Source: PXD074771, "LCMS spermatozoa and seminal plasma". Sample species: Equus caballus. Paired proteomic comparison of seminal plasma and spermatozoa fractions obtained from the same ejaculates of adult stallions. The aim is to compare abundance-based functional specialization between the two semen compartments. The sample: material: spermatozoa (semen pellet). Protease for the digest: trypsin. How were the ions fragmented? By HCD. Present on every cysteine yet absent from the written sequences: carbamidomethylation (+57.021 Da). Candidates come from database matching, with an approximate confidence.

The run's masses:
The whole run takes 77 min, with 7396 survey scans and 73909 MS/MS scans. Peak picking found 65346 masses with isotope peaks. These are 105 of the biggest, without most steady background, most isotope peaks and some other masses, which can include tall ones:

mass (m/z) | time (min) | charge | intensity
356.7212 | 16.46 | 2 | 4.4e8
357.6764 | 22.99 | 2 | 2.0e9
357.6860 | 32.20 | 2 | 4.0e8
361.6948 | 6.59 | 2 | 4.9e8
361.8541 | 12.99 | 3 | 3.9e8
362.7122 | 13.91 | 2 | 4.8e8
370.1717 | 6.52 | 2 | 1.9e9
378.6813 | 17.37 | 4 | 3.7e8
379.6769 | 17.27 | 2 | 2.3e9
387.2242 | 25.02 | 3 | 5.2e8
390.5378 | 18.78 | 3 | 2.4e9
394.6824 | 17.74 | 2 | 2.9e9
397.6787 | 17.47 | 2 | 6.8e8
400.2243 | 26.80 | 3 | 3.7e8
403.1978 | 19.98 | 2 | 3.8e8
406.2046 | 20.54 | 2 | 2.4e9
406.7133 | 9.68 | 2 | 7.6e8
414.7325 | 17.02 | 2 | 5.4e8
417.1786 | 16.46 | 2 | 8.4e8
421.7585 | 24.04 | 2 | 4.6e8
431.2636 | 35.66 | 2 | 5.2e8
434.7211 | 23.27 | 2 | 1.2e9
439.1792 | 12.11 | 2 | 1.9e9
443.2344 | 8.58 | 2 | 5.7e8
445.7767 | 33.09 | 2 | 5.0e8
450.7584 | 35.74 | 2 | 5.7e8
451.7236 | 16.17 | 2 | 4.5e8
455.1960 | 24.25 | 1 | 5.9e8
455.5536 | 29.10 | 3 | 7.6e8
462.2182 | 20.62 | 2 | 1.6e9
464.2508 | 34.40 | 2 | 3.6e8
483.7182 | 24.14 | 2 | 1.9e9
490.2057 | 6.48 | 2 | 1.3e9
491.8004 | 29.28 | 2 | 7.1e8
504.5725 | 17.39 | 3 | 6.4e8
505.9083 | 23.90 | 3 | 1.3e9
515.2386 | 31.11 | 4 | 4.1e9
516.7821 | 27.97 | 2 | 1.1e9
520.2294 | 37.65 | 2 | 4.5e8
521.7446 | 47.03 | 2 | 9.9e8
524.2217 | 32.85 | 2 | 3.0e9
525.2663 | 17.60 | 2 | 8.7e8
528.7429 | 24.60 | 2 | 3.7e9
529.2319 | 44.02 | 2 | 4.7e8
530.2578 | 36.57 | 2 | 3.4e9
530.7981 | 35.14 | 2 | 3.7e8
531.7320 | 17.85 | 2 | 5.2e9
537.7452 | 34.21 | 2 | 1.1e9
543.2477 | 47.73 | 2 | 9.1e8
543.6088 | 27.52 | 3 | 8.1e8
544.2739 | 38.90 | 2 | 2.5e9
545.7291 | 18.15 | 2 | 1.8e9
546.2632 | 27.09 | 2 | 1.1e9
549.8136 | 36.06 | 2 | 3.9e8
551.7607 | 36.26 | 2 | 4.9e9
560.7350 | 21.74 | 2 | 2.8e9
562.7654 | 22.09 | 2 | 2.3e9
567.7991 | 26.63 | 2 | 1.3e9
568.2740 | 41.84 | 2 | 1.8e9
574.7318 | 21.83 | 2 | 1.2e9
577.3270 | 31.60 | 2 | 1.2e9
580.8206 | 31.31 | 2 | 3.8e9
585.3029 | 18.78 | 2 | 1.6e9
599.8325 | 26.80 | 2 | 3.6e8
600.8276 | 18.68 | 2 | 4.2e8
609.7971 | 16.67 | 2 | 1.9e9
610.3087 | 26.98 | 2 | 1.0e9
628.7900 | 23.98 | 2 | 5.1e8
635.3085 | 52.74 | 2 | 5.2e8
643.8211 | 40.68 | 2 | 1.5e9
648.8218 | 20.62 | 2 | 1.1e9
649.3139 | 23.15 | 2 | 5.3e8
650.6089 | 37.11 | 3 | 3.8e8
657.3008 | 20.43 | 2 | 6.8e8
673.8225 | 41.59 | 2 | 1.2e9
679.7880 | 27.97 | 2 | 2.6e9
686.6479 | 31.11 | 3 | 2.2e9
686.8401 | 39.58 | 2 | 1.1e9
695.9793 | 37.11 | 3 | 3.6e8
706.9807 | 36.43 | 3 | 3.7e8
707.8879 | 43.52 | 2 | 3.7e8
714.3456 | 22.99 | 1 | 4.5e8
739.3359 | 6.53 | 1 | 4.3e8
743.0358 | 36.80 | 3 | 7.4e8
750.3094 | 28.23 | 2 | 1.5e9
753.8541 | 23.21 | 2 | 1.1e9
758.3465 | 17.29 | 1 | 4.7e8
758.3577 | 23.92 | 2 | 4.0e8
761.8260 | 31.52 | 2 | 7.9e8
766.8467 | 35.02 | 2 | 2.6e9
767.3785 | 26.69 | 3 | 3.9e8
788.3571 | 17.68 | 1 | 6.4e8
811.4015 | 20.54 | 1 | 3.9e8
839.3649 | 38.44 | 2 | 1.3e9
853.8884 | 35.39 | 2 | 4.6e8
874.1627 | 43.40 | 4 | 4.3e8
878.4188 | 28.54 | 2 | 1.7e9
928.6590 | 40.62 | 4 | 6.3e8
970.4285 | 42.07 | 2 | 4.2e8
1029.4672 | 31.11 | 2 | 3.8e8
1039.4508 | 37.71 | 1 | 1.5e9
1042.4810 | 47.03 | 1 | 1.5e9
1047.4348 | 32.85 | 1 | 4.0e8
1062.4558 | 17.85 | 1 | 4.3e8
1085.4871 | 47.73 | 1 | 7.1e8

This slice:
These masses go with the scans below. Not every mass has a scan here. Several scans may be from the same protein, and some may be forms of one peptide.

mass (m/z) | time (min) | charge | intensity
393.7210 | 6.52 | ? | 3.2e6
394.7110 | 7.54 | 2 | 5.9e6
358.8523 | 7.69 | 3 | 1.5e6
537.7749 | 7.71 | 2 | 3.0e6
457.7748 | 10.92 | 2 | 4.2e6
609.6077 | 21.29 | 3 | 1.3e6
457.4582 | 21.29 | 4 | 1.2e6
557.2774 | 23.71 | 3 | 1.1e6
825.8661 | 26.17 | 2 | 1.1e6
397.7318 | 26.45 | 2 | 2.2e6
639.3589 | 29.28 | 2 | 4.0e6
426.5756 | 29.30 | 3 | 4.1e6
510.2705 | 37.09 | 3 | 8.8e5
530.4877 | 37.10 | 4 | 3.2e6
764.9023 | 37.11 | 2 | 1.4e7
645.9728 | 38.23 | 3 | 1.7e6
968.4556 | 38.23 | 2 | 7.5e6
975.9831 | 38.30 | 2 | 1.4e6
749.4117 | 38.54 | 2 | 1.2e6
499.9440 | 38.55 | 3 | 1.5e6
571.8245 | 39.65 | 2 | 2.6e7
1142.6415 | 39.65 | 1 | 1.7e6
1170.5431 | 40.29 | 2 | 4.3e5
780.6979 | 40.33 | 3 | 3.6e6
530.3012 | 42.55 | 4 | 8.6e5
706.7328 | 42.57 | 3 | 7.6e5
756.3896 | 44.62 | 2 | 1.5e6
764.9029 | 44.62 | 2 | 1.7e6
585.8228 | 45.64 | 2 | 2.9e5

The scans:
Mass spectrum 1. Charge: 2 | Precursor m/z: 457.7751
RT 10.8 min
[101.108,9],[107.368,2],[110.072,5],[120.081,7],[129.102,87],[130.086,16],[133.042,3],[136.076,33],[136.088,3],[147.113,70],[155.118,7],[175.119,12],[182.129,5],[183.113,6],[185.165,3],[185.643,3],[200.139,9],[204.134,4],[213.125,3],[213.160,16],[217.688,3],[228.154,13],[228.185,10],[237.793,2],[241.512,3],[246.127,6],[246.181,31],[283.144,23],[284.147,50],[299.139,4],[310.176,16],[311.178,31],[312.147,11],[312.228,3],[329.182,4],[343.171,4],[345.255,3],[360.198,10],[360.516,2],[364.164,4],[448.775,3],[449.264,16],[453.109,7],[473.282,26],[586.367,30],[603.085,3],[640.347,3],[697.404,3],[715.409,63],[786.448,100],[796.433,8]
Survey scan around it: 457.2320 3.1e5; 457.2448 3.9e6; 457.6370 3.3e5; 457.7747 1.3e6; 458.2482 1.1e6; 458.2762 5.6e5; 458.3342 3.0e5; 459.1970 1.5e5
Top candidate: KAEIINAR
Probability: 99%
Peak assignments: 101.108: a1, 175.119: y1, 182.129: b2-H2O, 183.113: b2-NH3, 200.139: b2, 213.125: b4-NH3^2, 329.182: b3, 343.171: y3-NH3, 360.198: y3, 449.264: precursor-NH3^2, 473.282: y4, 586.367: y5, 697.404: y6-H2O, 715.409: y6, 786.448: y7

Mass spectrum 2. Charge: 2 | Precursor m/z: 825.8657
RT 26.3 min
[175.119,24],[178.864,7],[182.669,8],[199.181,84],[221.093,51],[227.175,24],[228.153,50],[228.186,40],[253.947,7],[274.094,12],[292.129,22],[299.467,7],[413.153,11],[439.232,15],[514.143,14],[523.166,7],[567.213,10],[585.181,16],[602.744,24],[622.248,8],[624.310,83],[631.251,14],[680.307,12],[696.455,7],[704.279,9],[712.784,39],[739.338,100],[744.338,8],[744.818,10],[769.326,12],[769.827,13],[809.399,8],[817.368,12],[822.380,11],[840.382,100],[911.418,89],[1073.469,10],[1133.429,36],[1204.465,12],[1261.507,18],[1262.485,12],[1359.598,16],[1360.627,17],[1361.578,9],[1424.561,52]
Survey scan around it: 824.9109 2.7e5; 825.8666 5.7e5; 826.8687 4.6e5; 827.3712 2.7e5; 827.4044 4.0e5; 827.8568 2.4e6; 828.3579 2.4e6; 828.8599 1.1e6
Top candidate: no reliable match

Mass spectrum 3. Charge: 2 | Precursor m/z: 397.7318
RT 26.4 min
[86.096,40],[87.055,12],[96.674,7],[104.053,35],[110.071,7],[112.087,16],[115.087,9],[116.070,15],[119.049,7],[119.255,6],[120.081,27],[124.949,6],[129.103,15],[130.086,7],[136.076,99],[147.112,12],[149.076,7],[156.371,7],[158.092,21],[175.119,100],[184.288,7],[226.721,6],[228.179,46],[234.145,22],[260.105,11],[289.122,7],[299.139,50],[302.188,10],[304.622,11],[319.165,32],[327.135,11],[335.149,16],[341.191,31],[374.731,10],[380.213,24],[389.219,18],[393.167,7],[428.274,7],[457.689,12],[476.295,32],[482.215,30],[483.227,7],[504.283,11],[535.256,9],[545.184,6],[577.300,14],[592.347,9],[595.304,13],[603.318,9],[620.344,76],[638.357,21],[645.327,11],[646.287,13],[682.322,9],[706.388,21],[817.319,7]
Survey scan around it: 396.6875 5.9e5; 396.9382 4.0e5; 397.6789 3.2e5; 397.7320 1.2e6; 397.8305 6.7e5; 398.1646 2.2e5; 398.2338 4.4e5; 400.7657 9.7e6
Top candidate: no confident match

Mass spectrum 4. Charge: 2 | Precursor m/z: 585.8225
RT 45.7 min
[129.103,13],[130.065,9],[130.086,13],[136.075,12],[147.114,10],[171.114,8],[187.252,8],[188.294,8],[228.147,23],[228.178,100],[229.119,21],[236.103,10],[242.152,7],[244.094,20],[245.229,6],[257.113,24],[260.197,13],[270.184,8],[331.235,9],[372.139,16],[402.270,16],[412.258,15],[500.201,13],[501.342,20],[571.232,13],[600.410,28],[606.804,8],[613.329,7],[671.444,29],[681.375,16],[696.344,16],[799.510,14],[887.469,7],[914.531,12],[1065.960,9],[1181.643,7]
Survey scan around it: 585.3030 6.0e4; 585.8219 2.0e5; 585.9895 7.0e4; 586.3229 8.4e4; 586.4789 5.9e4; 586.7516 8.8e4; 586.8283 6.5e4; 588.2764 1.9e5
Top candidate: [Formyl]-DIDQAVVAALK
Probability: 90%
Peak assignments: 129.103: y1-H2O, 130.086: y1-NH3, 147.114: y1, 171.114: int(AV), 229.119: a2, 242.152: int(VAA), 244.094: int(DQ), 257.113: b2, 260.197: y2, 270.184: int(AVV), 331.235: y3, 372.139: b3, 402.270: y4, 500.201: b4, 501.342: y5, 571.232: b5, 600.410: y6, 671.444: y7, 799.510: y8, 914.531: y9

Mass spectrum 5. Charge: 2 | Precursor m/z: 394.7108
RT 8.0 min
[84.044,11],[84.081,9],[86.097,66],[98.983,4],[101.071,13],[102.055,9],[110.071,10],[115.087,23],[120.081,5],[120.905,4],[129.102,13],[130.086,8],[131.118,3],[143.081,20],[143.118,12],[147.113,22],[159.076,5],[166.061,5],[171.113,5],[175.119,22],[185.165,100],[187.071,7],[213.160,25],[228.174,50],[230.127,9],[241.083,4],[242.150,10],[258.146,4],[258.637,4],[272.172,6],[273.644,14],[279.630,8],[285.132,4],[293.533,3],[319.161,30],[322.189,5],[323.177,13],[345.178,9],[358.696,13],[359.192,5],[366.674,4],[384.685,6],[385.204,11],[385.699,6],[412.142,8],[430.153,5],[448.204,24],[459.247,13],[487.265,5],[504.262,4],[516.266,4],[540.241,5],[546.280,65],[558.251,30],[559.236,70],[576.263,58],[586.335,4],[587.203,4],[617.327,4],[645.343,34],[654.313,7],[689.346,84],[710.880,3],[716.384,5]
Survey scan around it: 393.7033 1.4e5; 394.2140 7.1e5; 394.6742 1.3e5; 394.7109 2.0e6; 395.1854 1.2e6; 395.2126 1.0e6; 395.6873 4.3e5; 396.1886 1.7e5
Top candidate: VLQEGDK
Probability: 99%
Peak assignments: 84.044: immonium E-H2O, 84.081: immonium K-NH3, 86.097: immonium L/I, 101.071: immonium Q, 102.055: immonium E, 129.102: y1-H2O, 130.086: y1-NH3, 147.113: y1, 159.076: int(EG-CO), 185.165: a2, 187.071: int(EG), 213.160: b2, 242.150: int(LQ), 279.630: y5-H2O^2, 319.161: y3, 345.178: y6^2, 448.204: y4, 558.251: y5-H2O, 559.236: y5-NH3, 576.263: y5, 689.346: y6

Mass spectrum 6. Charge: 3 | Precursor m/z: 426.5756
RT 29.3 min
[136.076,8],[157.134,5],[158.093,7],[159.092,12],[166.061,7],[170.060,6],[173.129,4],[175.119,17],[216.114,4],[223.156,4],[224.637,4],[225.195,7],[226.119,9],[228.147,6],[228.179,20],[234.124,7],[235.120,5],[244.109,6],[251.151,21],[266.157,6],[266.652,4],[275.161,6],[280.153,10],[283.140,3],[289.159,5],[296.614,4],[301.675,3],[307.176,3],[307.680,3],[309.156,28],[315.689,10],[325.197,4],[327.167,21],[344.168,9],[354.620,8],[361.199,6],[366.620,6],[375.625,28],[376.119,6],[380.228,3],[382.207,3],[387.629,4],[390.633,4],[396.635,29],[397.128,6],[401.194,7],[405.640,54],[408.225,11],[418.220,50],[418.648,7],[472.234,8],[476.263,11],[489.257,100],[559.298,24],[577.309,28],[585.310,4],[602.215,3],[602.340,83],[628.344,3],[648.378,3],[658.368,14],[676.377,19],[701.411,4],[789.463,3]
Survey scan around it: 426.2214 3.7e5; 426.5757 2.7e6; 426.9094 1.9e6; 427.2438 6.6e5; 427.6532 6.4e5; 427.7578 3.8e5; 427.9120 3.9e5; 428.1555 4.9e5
Top candidate: IHPQTVIAGWR
Probability: 99%
Peak assignments: 158.093: y1-NH3, 159.092: immonium W, 175.119: y1, 216.114: int(GW-CO), 223.156: a2, 226.119: int(PQ), 235.120: int(HP), 244.109: int(GW), 251.151: b2, 280.153: b5-H2O^2, 289.159: b5^2, 301.675: y5^2, 309.156: int(PQT-H2O), 327.167: int(PQT), 344.168: y2-NH3, 361.199: y2, 401.194: y3-NH3, 418.220: y3, 472.234: y4-NH3, 476.263: b4, 489.257: y4, 559.298: b5-H2O, 577.309: b5, 585.310: y5-NH3, 602.340: y5, 658.368: b6-H2O, 676.377: b6, 701.411: y6, 789.463: b7

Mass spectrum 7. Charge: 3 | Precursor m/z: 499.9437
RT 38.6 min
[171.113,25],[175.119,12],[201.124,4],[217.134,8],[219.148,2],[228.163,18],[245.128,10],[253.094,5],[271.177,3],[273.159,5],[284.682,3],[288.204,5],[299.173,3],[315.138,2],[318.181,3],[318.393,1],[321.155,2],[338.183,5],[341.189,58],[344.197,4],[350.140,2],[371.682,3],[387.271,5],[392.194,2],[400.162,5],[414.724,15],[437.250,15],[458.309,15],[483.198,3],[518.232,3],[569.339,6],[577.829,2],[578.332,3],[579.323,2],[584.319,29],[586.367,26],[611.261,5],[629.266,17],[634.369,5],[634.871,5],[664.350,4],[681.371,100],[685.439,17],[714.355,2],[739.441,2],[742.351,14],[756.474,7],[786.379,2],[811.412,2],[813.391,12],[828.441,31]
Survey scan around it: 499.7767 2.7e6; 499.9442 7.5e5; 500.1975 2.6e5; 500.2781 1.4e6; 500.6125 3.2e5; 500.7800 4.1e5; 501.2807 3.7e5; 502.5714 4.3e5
Top candidate: DHFTQLAVQAVLR
Probability: 99%
Peak assignments: 175.119: y1, 253.094: b2, 271.177: y2-NH3, 288.204: y2, 299.173: int(AVQ), 315.138: b5^2, 371.682: b6^2, 387.271: y3, 400.162: b3, 458.309: y4, 483.198: b4-H2O, 569.339: y5-NH3, 586.367: y5, 611.261: b5-H2O, 629.266: b5, 685.439: y6, 714.355: a6, 739.441: y7-NH3, 742.351: b6, 756.474: y7, 813.391: b7

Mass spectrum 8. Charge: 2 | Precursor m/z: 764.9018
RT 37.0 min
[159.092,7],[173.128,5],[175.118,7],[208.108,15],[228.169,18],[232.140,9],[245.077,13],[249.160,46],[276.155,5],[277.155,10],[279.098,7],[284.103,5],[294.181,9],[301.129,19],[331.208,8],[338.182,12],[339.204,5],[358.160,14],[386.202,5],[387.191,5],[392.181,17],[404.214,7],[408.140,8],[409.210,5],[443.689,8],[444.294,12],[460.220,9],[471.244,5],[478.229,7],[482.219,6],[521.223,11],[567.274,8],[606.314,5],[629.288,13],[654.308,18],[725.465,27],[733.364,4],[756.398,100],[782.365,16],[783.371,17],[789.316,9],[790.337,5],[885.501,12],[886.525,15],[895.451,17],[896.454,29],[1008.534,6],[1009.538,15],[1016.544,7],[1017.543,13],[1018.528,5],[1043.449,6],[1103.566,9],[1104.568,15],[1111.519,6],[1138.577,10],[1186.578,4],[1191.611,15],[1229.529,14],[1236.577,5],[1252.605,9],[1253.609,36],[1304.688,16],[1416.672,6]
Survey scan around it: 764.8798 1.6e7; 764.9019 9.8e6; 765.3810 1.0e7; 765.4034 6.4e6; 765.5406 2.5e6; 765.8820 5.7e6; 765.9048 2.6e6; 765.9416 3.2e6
Top candidate: QPLSSMCPAIIVGR
Probability: 99%
Peak assignments: 175.118: y1, 208.108: b2-H2O, 232.140: y2, 331.208: y3, 339.204: b3, 409.210: b4-NH3, 444.294: y4, 725.465: y7, 756.398: precursor-NH3^2, 885.501: y8, 1016.544: y9, 1103.566: y10
Looks chimeric with: LYDELLQSYQEK [z=2] - 276.155: y2, 277.155: b2, 392.181: b3, 404.214: y3, 521.223: b4, 567.274: y4, 654.308: y5, 782.365: y6, 895.451: y7, 1008.534: y8, 1252.605: y10, 1253.609: b10

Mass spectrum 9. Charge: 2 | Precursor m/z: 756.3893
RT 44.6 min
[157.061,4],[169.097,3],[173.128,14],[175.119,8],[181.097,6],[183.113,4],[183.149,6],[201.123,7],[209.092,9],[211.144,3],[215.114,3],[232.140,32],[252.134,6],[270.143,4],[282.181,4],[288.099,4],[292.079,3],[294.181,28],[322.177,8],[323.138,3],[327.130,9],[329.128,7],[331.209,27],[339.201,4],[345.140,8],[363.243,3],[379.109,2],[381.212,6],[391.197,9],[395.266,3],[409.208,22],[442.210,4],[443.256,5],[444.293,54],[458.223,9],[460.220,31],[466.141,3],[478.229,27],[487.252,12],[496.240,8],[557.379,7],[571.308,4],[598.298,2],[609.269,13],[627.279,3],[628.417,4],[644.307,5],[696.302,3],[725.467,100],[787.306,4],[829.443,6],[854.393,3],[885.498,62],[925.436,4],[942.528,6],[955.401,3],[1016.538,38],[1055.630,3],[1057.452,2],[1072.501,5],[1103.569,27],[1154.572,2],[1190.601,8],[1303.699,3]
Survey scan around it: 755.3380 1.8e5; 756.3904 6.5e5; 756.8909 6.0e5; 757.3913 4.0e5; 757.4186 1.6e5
Compared with scan 8, the neutral mass is about 17.02 Da lighter. Shared peaks include that scan's y1, y2, y3, y4, y7, y8, y9 and y10. Shifted by that mass: scan 8's b3 to 322.177.
Top candidate: [Gln->pyro-Glu]-QPLSSMCPAIIVGR
Probability: 99%
Peak assignments: 169.097: int(PA), 173.128: int(LS-CO), 175.119: y1, 181.097: a2, 183.113: int(LS-H2O), 183.149: int(PL-CO), 201.123: int(LS), 209.092: b2, 211.144: int(PL), 215.114: y2-NH3, 232.140: y2, 282.181: int(PAI), 292.079: int(MC), 294.181: a3, 322.177: b3, 329.128: int(CPA), 331.209: y3, 379.109: int(SMC), 381.212: a4, 391.197: b4-H2O, 395.266: int(PAII), 409.208: b4, 442.210: int(CPAI), 443.256: y8^2, 444.293: y4, 466.141: int(SSMC), 478.229: b5-H2O, 496.240: b5, 557.379: y5, 609.269: b6-H2O, 627.279: b6, 628.417: y6, 725.467: y7, 787.306: b7, 885.498: y8, 955.401: b9, 1016.538: y9, 1103.569: y10, 1190.601: y11

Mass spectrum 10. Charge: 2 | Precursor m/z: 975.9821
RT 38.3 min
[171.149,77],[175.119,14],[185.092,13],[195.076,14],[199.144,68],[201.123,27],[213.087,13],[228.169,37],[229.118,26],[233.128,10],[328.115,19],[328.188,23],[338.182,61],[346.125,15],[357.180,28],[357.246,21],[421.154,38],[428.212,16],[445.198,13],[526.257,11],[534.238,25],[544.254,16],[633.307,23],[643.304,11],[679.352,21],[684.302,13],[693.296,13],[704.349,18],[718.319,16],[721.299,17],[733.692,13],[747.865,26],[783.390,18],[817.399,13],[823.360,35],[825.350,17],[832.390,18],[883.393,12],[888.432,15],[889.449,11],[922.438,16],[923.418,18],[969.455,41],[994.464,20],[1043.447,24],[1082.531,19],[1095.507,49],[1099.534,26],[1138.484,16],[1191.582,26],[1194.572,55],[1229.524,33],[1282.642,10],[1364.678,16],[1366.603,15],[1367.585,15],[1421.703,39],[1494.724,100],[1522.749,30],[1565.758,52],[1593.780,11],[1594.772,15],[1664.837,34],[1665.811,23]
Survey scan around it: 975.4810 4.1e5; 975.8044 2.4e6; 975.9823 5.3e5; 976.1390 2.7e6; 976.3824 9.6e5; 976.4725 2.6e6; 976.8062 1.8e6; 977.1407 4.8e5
Top candidate: DIQATGGIVTAEDLNNYR via the M+1 peak
Probability: 99%
Peak assignments: 175.119: y1, 201.123: a2, 229.118: b2, 338.182: y2, 357.180: b3, 428.212: b4, 643.304: b7, 679.352: y5, 923.418: y7, 994.464: y8, 1095.507: y9, 1194.572: y10, 1364.678: y12, 1421.703: y13, 1522.749: y14, 1593.780: y15, 1594.772: b16-H2O

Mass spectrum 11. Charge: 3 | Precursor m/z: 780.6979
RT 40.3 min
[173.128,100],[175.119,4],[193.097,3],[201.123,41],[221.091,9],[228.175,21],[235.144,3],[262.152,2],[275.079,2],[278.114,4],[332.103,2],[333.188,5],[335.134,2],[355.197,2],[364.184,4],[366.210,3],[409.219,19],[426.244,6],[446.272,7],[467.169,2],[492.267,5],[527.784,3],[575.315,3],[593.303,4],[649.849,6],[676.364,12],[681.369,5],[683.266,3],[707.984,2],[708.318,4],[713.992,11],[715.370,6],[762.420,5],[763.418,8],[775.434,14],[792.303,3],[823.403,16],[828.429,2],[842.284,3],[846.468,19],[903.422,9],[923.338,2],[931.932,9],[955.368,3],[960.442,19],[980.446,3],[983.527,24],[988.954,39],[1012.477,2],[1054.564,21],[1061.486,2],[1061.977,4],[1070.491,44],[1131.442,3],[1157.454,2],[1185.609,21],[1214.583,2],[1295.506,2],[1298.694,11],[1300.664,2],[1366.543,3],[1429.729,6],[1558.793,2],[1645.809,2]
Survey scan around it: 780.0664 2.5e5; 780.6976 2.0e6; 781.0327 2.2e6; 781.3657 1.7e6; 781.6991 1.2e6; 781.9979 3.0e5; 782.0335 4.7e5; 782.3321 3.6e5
Top candidate: TVYGGGCSEMLMAHAVTELASR
Probability: 99%
Peak assignments: 173.128: a2, 175.119: y1, 193.097: int(YG-CO), 201.123: b2, 221.091: int(YG), 262.152: y2, 275.079: int(GGC), 278.114: int(YGG), 332.103: int(GGGC), 333.188: y3, 335.134: int(YGGG), 364.184: b3, 409.219: int(HAVT), 446.272: y4, 492.267: y9^2, 527.784: y10^2, 575.315: y5, 593.303: y11^2, 649.849: y12^2, 676.364: y6, 713.992: y20^3, 715.370: y13^2, 775.434: y7, 823.403: y15^2, 846.468: y8, 903.422: y16^2, 931.932: y17^2, 960.442: y18^2, 980.446: y19-NH3^2, 983.527: y9, 988.954: y19^2, 1054.564: y10, 1061.486: y20-H2O^2, 1061.977: y20-NH3^2, 1070.491: y20^2, 1185.609: y11, 1298.694: y12, 1429.729: y13, 1645.809: y15

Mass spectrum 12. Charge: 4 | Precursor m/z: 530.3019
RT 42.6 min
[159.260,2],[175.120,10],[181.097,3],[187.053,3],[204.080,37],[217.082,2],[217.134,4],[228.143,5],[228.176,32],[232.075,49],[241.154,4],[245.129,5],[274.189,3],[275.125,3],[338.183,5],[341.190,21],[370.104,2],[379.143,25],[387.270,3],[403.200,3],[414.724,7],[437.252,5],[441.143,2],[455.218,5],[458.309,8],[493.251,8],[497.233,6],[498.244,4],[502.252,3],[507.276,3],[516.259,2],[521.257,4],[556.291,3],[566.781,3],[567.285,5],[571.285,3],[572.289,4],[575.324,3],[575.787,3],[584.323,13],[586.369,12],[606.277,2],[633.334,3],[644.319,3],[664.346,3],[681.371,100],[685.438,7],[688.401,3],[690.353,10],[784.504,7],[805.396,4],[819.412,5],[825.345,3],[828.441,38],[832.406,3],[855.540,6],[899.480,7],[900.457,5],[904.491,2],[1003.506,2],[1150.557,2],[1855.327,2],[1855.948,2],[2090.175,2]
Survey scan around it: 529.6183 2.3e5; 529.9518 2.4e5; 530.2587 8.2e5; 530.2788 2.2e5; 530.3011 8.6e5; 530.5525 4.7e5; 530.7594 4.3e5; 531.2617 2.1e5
Top candidate: HHQTTVTPTFIAVVQAIVR
Probability: 99%
Peak assignments: 175.120: y1, 274.189: y2, 275.125: b2, 387.270: y3, 403.200: b7^2, 458.309: y4, 493.251: b9-H2O^2, 502.252: b9^2, 566.781: b10-H2O^2, 567.285: b10-H2O^2 M+1, 575.787: b10^2, 586.369: y5, 685.438: y6, 784.504: y7, 805.396: b7, 855.540: y8, 1003.506: b9, 1150.557: b10
Looks chimeric with: CAFPFVYR [z=2] - 232.075: b2, 338.183: y2, 379.143: b3, 437.252: y3, 584.323: y4, 681.371: y5, 828.441: y6, 899.480: y7

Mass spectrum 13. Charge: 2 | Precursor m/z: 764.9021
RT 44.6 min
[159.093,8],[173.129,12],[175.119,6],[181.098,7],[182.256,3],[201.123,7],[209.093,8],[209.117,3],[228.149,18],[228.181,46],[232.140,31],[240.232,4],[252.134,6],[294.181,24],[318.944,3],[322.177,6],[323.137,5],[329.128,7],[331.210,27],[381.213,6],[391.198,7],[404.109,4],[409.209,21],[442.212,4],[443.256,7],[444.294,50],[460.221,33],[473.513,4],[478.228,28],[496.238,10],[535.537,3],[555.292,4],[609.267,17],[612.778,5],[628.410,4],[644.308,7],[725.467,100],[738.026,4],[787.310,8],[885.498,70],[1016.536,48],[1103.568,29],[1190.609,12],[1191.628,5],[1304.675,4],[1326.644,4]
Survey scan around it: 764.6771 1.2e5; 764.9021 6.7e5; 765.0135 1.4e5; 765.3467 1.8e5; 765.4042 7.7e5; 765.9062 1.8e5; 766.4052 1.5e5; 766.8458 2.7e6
Same precursor as scan 8, but 8 min later. Shared peaks include that scan's y1, y2, y3, y4, y7, y8, y9 and y10.
Top candidate: QPLSSMCPAIIVGR
Probability: 99%
Peak assignments: 173.129: int(LS-CO), 175.119: y1, 201.123: int(LS), 209.093: b2-NH3, 232.140: y2, 322.177: b3-NH3, 329.128: int(CPA), 331.210: y3, 409.209: b4-NH3, 442.212: int(CPAI), 443.256: y8^2, 444.294: y4, 496.238: b5-NH3, 628.410: y6, 644.308: b6, 725.467: y7, 787.310: b7-NH3, 885.498: y8, 1016.536: y9, 1103.568: y10, 1190.609: y11

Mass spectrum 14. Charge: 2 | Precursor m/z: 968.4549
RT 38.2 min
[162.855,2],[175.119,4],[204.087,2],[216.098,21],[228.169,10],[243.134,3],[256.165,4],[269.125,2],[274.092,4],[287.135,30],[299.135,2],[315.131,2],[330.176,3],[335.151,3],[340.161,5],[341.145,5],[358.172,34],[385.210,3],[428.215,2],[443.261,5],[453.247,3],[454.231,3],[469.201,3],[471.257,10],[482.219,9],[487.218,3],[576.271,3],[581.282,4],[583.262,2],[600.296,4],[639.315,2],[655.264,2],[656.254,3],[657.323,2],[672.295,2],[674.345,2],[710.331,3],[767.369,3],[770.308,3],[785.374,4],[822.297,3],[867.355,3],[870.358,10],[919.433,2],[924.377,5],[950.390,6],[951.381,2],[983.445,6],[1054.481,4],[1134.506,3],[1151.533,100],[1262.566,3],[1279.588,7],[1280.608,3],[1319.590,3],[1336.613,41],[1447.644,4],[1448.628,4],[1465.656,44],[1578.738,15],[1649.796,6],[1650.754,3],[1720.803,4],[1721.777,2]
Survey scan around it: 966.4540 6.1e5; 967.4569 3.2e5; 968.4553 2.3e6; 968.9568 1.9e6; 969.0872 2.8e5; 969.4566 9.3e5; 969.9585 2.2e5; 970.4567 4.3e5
Top candidate: SQAAIEGQPALCEVFCR
Probability: 99%
Peak assignments: 175.119: y1, 216.098: b2, 243.134: int(IE), 256.165: int(AAI), 269.125: b3-H2O, 287.135: b3, 315.131: int(EGQ), 330.176: a4, 335.151: y2, 340.161: b4-H2O, 341.145: b4-NH3, 358.172: b4, 385.210: int(AAIE), 428.215: int(IEGQ), 443.261: a5, 453.247: b5-H2O, 454.231: b5-NH3, 471.257: b5, 482.219: y3, 576.271: y9^2, 581.282: y4, 600.296: b6, 639.315: b7-H2O, 657.323: b7, 710.331: y5, 767.369: b8-H2O, 785.374: b8, 870.358: y6, 983.445: y7, 1054.481: y8, 1134.506: y9-NH3, 1151.533: y9, 1262.566: y10-NH3, 1279.588: y10, 1319.590: y11-NH3, 1336.613: y11, 1447.644: y12-H2O, 1448.628: y12-NH3, 1465.656: y12, 1578.738: y13, 1720.803: y15

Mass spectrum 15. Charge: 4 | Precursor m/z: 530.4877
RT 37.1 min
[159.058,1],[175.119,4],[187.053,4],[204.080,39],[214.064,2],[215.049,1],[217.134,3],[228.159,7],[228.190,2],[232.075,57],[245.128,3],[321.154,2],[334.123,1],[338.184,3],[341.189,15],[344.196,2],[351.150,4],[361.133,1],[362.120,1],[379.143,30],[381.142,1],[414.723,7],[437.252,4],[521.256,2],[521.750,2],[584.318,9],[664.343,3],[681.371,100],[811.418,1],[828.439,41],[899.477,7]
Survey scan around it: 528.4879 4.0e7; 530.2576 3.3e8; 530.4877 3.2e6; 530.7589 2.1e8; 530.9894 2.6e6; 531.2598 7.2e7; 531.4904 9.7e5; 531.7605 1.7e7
Top candidate: no confident match
Seems to contain ions of: CAFPFVYR [z=2] - 175.119: y1, 232.075: b2, 338.184: y2, 379.143: b3, 437.252: y3, 584.318: y4, 681.371: y5, 828.439: y6, 899.477: y7

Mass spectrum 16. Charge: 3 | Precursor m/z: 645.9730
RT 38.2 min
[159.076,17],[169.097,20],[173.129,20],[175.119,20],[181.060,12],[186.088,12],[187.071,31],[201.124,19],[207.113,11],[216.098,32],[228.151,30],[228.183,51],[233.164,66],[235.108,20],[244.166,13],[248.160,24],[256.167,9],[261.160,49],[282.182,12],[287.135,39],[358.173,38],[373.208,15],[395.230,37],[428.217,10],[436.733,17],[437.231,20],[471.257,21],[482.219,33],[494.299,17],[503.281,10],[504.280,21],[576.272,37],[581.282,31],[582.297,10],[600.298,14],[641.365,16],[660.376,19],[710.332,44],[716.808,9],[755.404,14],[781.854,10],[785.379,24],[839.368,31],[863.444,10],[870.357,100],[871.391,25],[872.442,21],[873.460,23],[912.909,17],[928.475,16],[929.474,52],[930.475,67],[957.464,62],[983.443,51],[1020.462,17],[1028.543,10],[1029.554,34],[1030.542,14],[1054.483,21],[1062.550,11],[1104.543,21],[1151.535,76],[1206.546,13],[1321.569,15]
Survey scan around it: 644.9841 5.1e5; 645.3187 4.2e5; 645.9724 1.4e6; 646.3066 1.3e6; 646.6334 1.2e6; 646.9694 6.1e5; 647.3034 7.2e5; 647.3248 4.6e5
Same neutral mass as scan 14, in a different charge state and at about the same time. Recurring here: that scan's y3, y4, y5, y6, y7, y8, y9 and y9^2.
Top candidate: SQAAIEGQPALCEVFCR
Probability: 99%
Peak assignments: 175.119: y1, 216.098: b2, 256.167: int(AAI), 282.182: int(PAL), 287.135: b3, 358.173: b4, 428.217: int(IEGQ), 471.257: b5, 482.219: y3, 576.272: y9^2, 581.282: y4, 600.298: b6, 710.332: y5, 785.379: b8, 870.357: y6, 983.443: y7, 1054.483: y8, 1151.535: y9

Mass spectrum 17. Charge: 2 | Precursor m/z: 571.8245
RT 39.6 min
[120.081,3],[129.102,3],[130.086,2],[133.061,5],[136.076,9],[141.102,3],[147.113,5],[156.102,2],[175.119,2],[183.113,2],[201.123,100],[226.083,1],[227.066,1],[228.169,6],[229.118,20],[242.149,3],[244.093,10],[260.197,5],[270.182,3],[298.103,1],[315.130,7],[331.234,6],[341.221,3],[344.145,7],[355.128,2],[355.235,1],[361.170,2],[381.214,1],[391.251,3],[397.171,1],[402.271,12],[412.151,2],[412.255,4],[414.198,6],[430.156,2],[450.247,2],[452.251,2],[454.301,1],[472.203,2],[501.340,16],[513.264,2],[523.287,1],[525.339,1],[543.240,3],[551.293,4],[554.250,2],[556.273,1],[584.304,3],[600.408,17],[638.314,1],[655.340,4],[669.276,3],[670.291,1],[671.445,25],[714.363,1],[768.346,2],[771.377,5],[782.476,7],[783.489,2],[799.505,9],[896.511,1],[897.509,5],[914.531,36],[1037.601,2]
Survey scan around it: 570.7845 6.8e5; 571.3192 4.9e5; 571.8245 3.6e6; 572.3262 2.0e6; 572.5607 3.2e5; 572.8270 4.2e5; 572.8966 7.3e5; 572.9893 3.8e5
Against scan 4, this peptide measures about 28.00 Da lighter. Shared peaks include scan 4's y2, y3, y4, y5, y6, y7, y8 and y9. Moved by the same mass: scan 4's b2 to 229.118, b3 to 344.145, b4 to 472.203, b5 to 543.240.
Top candidate: DIDQAVVAALK
Probability: 99%
Peak assignments: 129.102: y1-H2O, 130.086: y1-NH3, 147.113: y1, 201.123: a2, 229.118: b2, 242.149: int(VAA), 244.093: int(DQ), 260.197: y2, 270.182: int(AVV), 315.130: int(DQA), 331.234: y3, 341.221: int(AVVA), 344.145: b3, 355.235: int(VAAL), 402.271: y4, 414.198: int(DQAV), 472.203: b4, 501.340: y5, 543.240: b5, 600.408: y6, 671.445: y7, 782.476: y8-NH3, 799.505: y8, 897.509: y9-NH3, 914.531: y9

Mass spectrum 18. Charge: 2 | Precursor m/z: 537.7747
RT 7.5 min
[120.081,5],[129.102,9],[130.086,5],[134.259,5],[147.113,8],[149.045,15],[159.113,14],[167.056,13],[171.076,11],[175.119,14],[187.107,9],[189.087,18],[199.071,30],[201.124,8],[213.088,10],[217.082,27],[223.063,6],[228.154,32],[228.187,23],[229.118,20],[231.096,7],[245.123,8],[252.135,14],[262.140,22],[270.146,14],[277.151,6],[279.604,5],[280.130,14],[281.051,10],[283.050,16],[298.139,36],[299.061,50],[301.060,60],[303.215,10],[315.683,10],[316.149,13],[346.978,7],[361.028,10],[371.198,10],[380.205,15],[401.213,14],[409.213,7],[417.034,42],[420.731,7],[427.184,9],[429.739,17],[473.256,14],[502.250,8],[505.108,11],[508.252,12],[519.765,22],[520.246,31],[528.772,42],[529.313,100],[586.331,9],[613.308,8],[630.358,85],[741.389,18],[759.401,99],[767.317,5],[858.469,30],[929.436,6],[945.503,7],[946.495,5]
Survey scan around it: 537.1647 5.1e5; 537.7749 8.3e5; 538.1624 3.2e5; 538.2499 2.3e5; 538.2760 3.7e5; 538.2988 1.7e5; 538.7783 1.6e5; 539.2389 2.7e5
Top candidate: ESVETPERK
Probability: 99%
Peak assignments: 129.102: y1-H2O, 130.086: y1-NH3, 147.113: y1, 159.113: int(SV-CO), 187.107: int(SV), 189.087: a2, 199.071: b2-H2O, 201.124: int(VE-CO), 213.088: int(ET-H2O), 217.082: b2, 229.118: int(VE), 231.096: int(ET), 298.139: b3-H2O, 303.215: y2, 315.683: y5^2, 316.149: b3, 371.198: y6-H2O^2, 380.205: y6^2, 420.731: y7-H2O^2, 427.184: b4-H2O, 429.739: y7^2, 473.256: y8^2, 528.772: precursor-H2O^2, 529.313: y4, 630.358: y5, 741.389: y6-H2O, 759.401: y6, 858.469: y7, 945.503: y8

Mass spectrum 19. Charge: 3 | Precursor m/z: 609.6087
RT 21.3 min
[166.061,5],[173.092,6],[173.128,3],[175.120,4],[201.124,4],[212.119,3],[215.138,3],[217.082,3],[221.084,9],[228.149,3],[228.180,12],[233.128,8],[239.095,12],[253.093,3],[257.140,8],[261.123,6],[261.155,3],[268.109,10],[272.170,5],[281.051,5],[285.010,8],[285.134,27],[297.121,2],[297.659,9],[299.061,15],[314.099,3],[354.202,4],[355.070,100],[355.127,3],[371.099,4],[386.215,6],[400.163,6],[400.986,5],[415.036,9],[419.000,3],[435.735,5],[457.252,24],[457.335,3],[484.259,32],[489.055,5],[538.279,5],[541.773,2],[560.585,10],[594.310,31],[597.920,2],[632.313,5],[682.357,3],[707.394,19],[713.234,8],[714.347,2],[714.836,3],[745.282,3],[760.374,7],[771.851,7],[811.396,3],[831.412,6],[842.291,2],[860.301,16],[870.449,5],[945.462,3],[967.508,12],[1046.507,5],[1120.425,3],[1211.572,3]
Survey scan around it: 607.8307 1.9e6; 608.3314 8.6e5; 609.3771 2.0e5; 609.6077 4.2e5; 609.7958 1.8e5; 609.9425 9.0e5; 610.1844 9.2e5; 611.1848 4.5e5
Top candidate: FHDSEEDPYLHANPR
Probability: 99%
Peak assignments: 175.120: y1, 217.082: int(SE), 233.128: int(PY-CO), 253.093: int(HD), 257.140: a2, 261.123: int(PY), 272.170: y2, 285.134: b2, 297.659: y5^2, 354.202: y6^2, 386.215: y3, 400.163: b3, 435.735: y7^2, 457.252: y4, 484.259: y8^2, 541.773: y9^2, 560.585: y14^3, 594.310: y5, 707.394: y6, 745.282: b6, 771.851: y13^2, 842.291: b7-H2O, 860.301: b7, 870.449: y7, 967.508: y8, 1120.425: b9, 1211.572: y10

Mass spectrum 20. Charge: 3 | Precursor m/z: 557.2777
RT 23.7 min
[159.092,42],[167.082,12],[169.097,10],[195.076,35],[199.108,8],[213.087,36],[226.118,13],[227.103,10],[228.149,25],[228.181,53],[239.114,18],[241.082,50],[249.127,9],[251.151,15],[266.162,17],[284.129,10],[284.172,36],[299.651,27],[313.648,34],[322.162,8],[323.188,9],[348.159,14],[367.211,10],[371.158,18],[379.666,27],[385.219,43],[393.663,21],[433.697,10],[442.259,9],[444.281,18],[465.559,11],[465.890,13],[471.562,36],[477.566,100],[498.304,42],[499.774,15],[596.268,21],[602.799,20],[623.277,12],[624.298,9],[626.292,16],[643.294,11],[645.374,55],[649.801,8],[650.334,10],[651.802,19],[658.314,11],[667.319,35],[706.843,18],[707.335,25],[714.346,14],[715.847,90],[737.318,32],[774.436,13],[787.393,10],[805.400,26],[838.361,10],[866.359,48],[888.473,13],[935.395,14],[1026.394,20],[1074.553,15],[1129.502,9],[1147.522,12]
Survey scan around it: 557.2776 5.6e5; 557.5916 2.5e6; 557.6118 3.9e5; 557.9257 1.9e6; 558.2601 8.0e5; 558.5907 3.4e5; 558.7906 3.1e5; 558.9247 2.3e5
Top candidate: PADSPQWNSDKPSLK
Probability: 90%
Peak assignments: 159.092: immonium W, 169.097: b2, 284.129: b3, 371.158: b4, 444.281: y4, 596.268: b6, 650.334: y11^2, 774.436: y7, 888.473: y8, 1074.553: y9

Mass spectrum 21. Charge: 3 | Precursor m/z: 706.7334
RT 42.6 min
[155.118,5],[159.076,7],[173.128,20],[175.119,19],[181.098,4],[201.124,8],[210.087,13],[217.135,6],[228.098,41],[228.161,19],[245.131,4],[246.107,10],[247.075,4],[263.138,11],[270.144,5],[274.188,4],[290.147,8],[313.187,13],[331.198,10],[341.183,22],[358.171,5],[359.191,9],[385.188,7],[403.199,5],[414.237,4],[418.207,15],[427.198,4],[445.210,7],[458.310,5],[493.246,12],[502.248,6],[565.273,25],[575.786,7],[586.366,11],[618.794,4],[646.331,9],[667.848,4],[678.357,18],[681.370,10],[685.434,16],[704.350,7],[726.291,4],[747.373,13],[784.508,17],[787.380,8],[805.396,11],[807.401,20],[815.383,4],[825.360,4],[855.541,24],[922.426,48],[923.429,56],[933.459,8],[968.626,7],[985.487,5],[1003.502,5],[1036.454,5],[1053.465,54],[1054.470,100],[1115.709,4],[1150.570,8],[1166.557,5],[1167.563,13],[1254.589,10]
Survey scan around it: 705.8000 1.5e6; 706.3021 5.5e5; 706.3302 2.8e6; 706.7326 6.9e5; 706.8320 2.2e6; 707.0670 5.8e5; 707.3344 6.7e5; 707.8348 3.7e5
The same neutral mass as scan 12, at another charge and at about the same time. The peaks in common include that scan's b10^2, y1, y2, y4, y5, y6, y7 and y8.
Top candidate: HHQTTVTPTFIAVVQAIVR
Probability: 99%
Peak assignments: 175.119: y1, 274.188: y2, 313.187: int(QAI), 403.199: b7^2, 458.310: y4, 493.246: b9-H2O^2, 502.248: b9^2, 575.786: b10^2, 586.366: y5, 667.848: b12^2, 685.434: y6, 704.350: b6, 784.508: y7, 787.380: b7-H2O, 805.396: b7, 855.541: y8, 968.626: y9, 985.487: b9-H2O, 1003.502: b9, 1115.709: y10, 1150.570: b10
Looks chimeric with: ASSIMDELFQDR [z=2] - 159.076: b2, 246.107: b3, 290.147: y2, 359.191: b4, 418.207: y3, 565.273: y4, 678.357: y5, 807.401: y6, 922.426: y7, 1053.465: y8, 1166.557: y9

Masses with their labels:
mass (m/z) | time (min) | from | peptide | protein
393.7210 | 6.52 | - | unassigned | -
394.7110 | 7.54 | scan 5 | VLQEGDK | Glutathione hydrolase (F7DXY0)
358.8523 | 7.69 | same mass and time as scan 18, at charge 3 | ESVETPERK | Glutathione hydrolase (F7DXY0)
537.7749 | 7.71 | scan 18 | ESVETPERK | Glutathione hydrolase (F7DXY0)
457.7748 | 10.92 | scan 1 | KAEIINAR | Glutathione hydrolase (F7DXY0)
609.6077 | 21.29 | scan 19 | FHDSEEDPYLHANPR | IDS
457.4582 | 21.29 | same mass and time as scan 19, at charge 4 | FHDSEEDPYLHANPR | IDS
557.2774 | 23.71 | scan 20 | PADSPQWNSDKPSLK | IDS
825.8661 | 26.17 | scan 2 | unassigned | -
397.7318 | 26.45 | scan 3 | unassigned | -
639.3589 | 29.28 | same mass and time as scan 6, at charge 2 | IHPQTVIAGWR | CCT2
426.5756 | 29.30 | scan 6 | IHPQTVIAGWR | CCT2
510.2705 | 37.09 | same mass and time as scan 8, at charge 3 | QPLSSMCPAIIVGR | Glutathione hydrolase (F7DXY0)
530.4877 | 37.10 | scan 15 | unassigned | -
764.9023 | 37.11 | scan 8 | QPLSSMCPAIIVGR | Glutathione hydrolase (F7DXY0)
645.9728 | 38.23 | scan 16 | SQAAIEGQPALCEVFCR | Glutathione hydrolase (F7DXY0)
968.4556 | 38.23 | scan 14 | SQAAIEGQPALCEVFCR | Glutathione hydrolase (F7DXY0)
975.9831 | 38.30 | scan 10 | DIQATGGIVTAEDLNNYR via the M+1 peak | Glutathione hydrolase (F7DXY0)
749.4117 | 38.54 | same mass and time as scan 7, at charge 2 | DHFTQLAVQAVLR | CCT2
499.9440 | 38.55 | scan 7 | DHFTQLAVQAVLR | CCT2
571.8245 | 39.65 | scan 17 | DIDQAVVAALK | Glutathione hydrolase (F7DXY0)
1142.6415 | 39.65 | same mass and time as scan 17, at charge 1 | DIDQAVVAALK | Glutathione hydrolase (F7DXY0)
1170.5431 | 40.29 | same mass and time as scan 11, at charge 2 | TVYGGGCSEMLMAHAVTELASR | CCT2
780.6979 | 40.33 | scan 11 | TVYGGGCSEMLMAHAVTELASR | CCT2
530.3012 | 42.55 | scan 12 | HHQTTVTPTFIAVVQAIVR | Glutathione hydrolase (F7DXY0)
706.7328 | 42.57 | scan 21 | HHQTTVTPTFIAVVQAIVR | Glutathione hydrolase (F7DXY0)
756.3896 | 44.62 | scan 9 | [Gln->pyro-Glu]-QPLSSMCPAIIVGR | Glutathione hydrolase (F7DXY0)
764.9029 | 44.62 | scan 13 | QPLSSMCPAIIVGR | Glutathione hydrolase (F7DXY0)
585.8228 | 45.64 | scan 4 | [Formyl]-DIDQAVVAALK | Glutathione hydrolase (F7DXY0)

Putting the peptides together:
- Scans 1, 4, 5, 8, 9, 10, 12, 13, 14, 16, 17, 18 and 21: 8 peptides of Glutathione hydrolase (F7DXY0). These scans cover residues 172-179, 253-269, 273-279, 312-329, 373-381, 520-533, 590-600 and 603-621 of its 641 residues.
- Scans 6, 7 and 11: 3 peptides of T-complex protein 1 subunit beta (CCT2, A0A3Q2GXR2). These scans cover residues 121-131, 177-189 and 406-427 of its 538 residues.
- Scans 19 and 20: 2 peptides of Iduronate 2-sulfatase (IDS, A0A3Q2I943). These scans cover residues 442-456 and 467-481 of its 548 residues.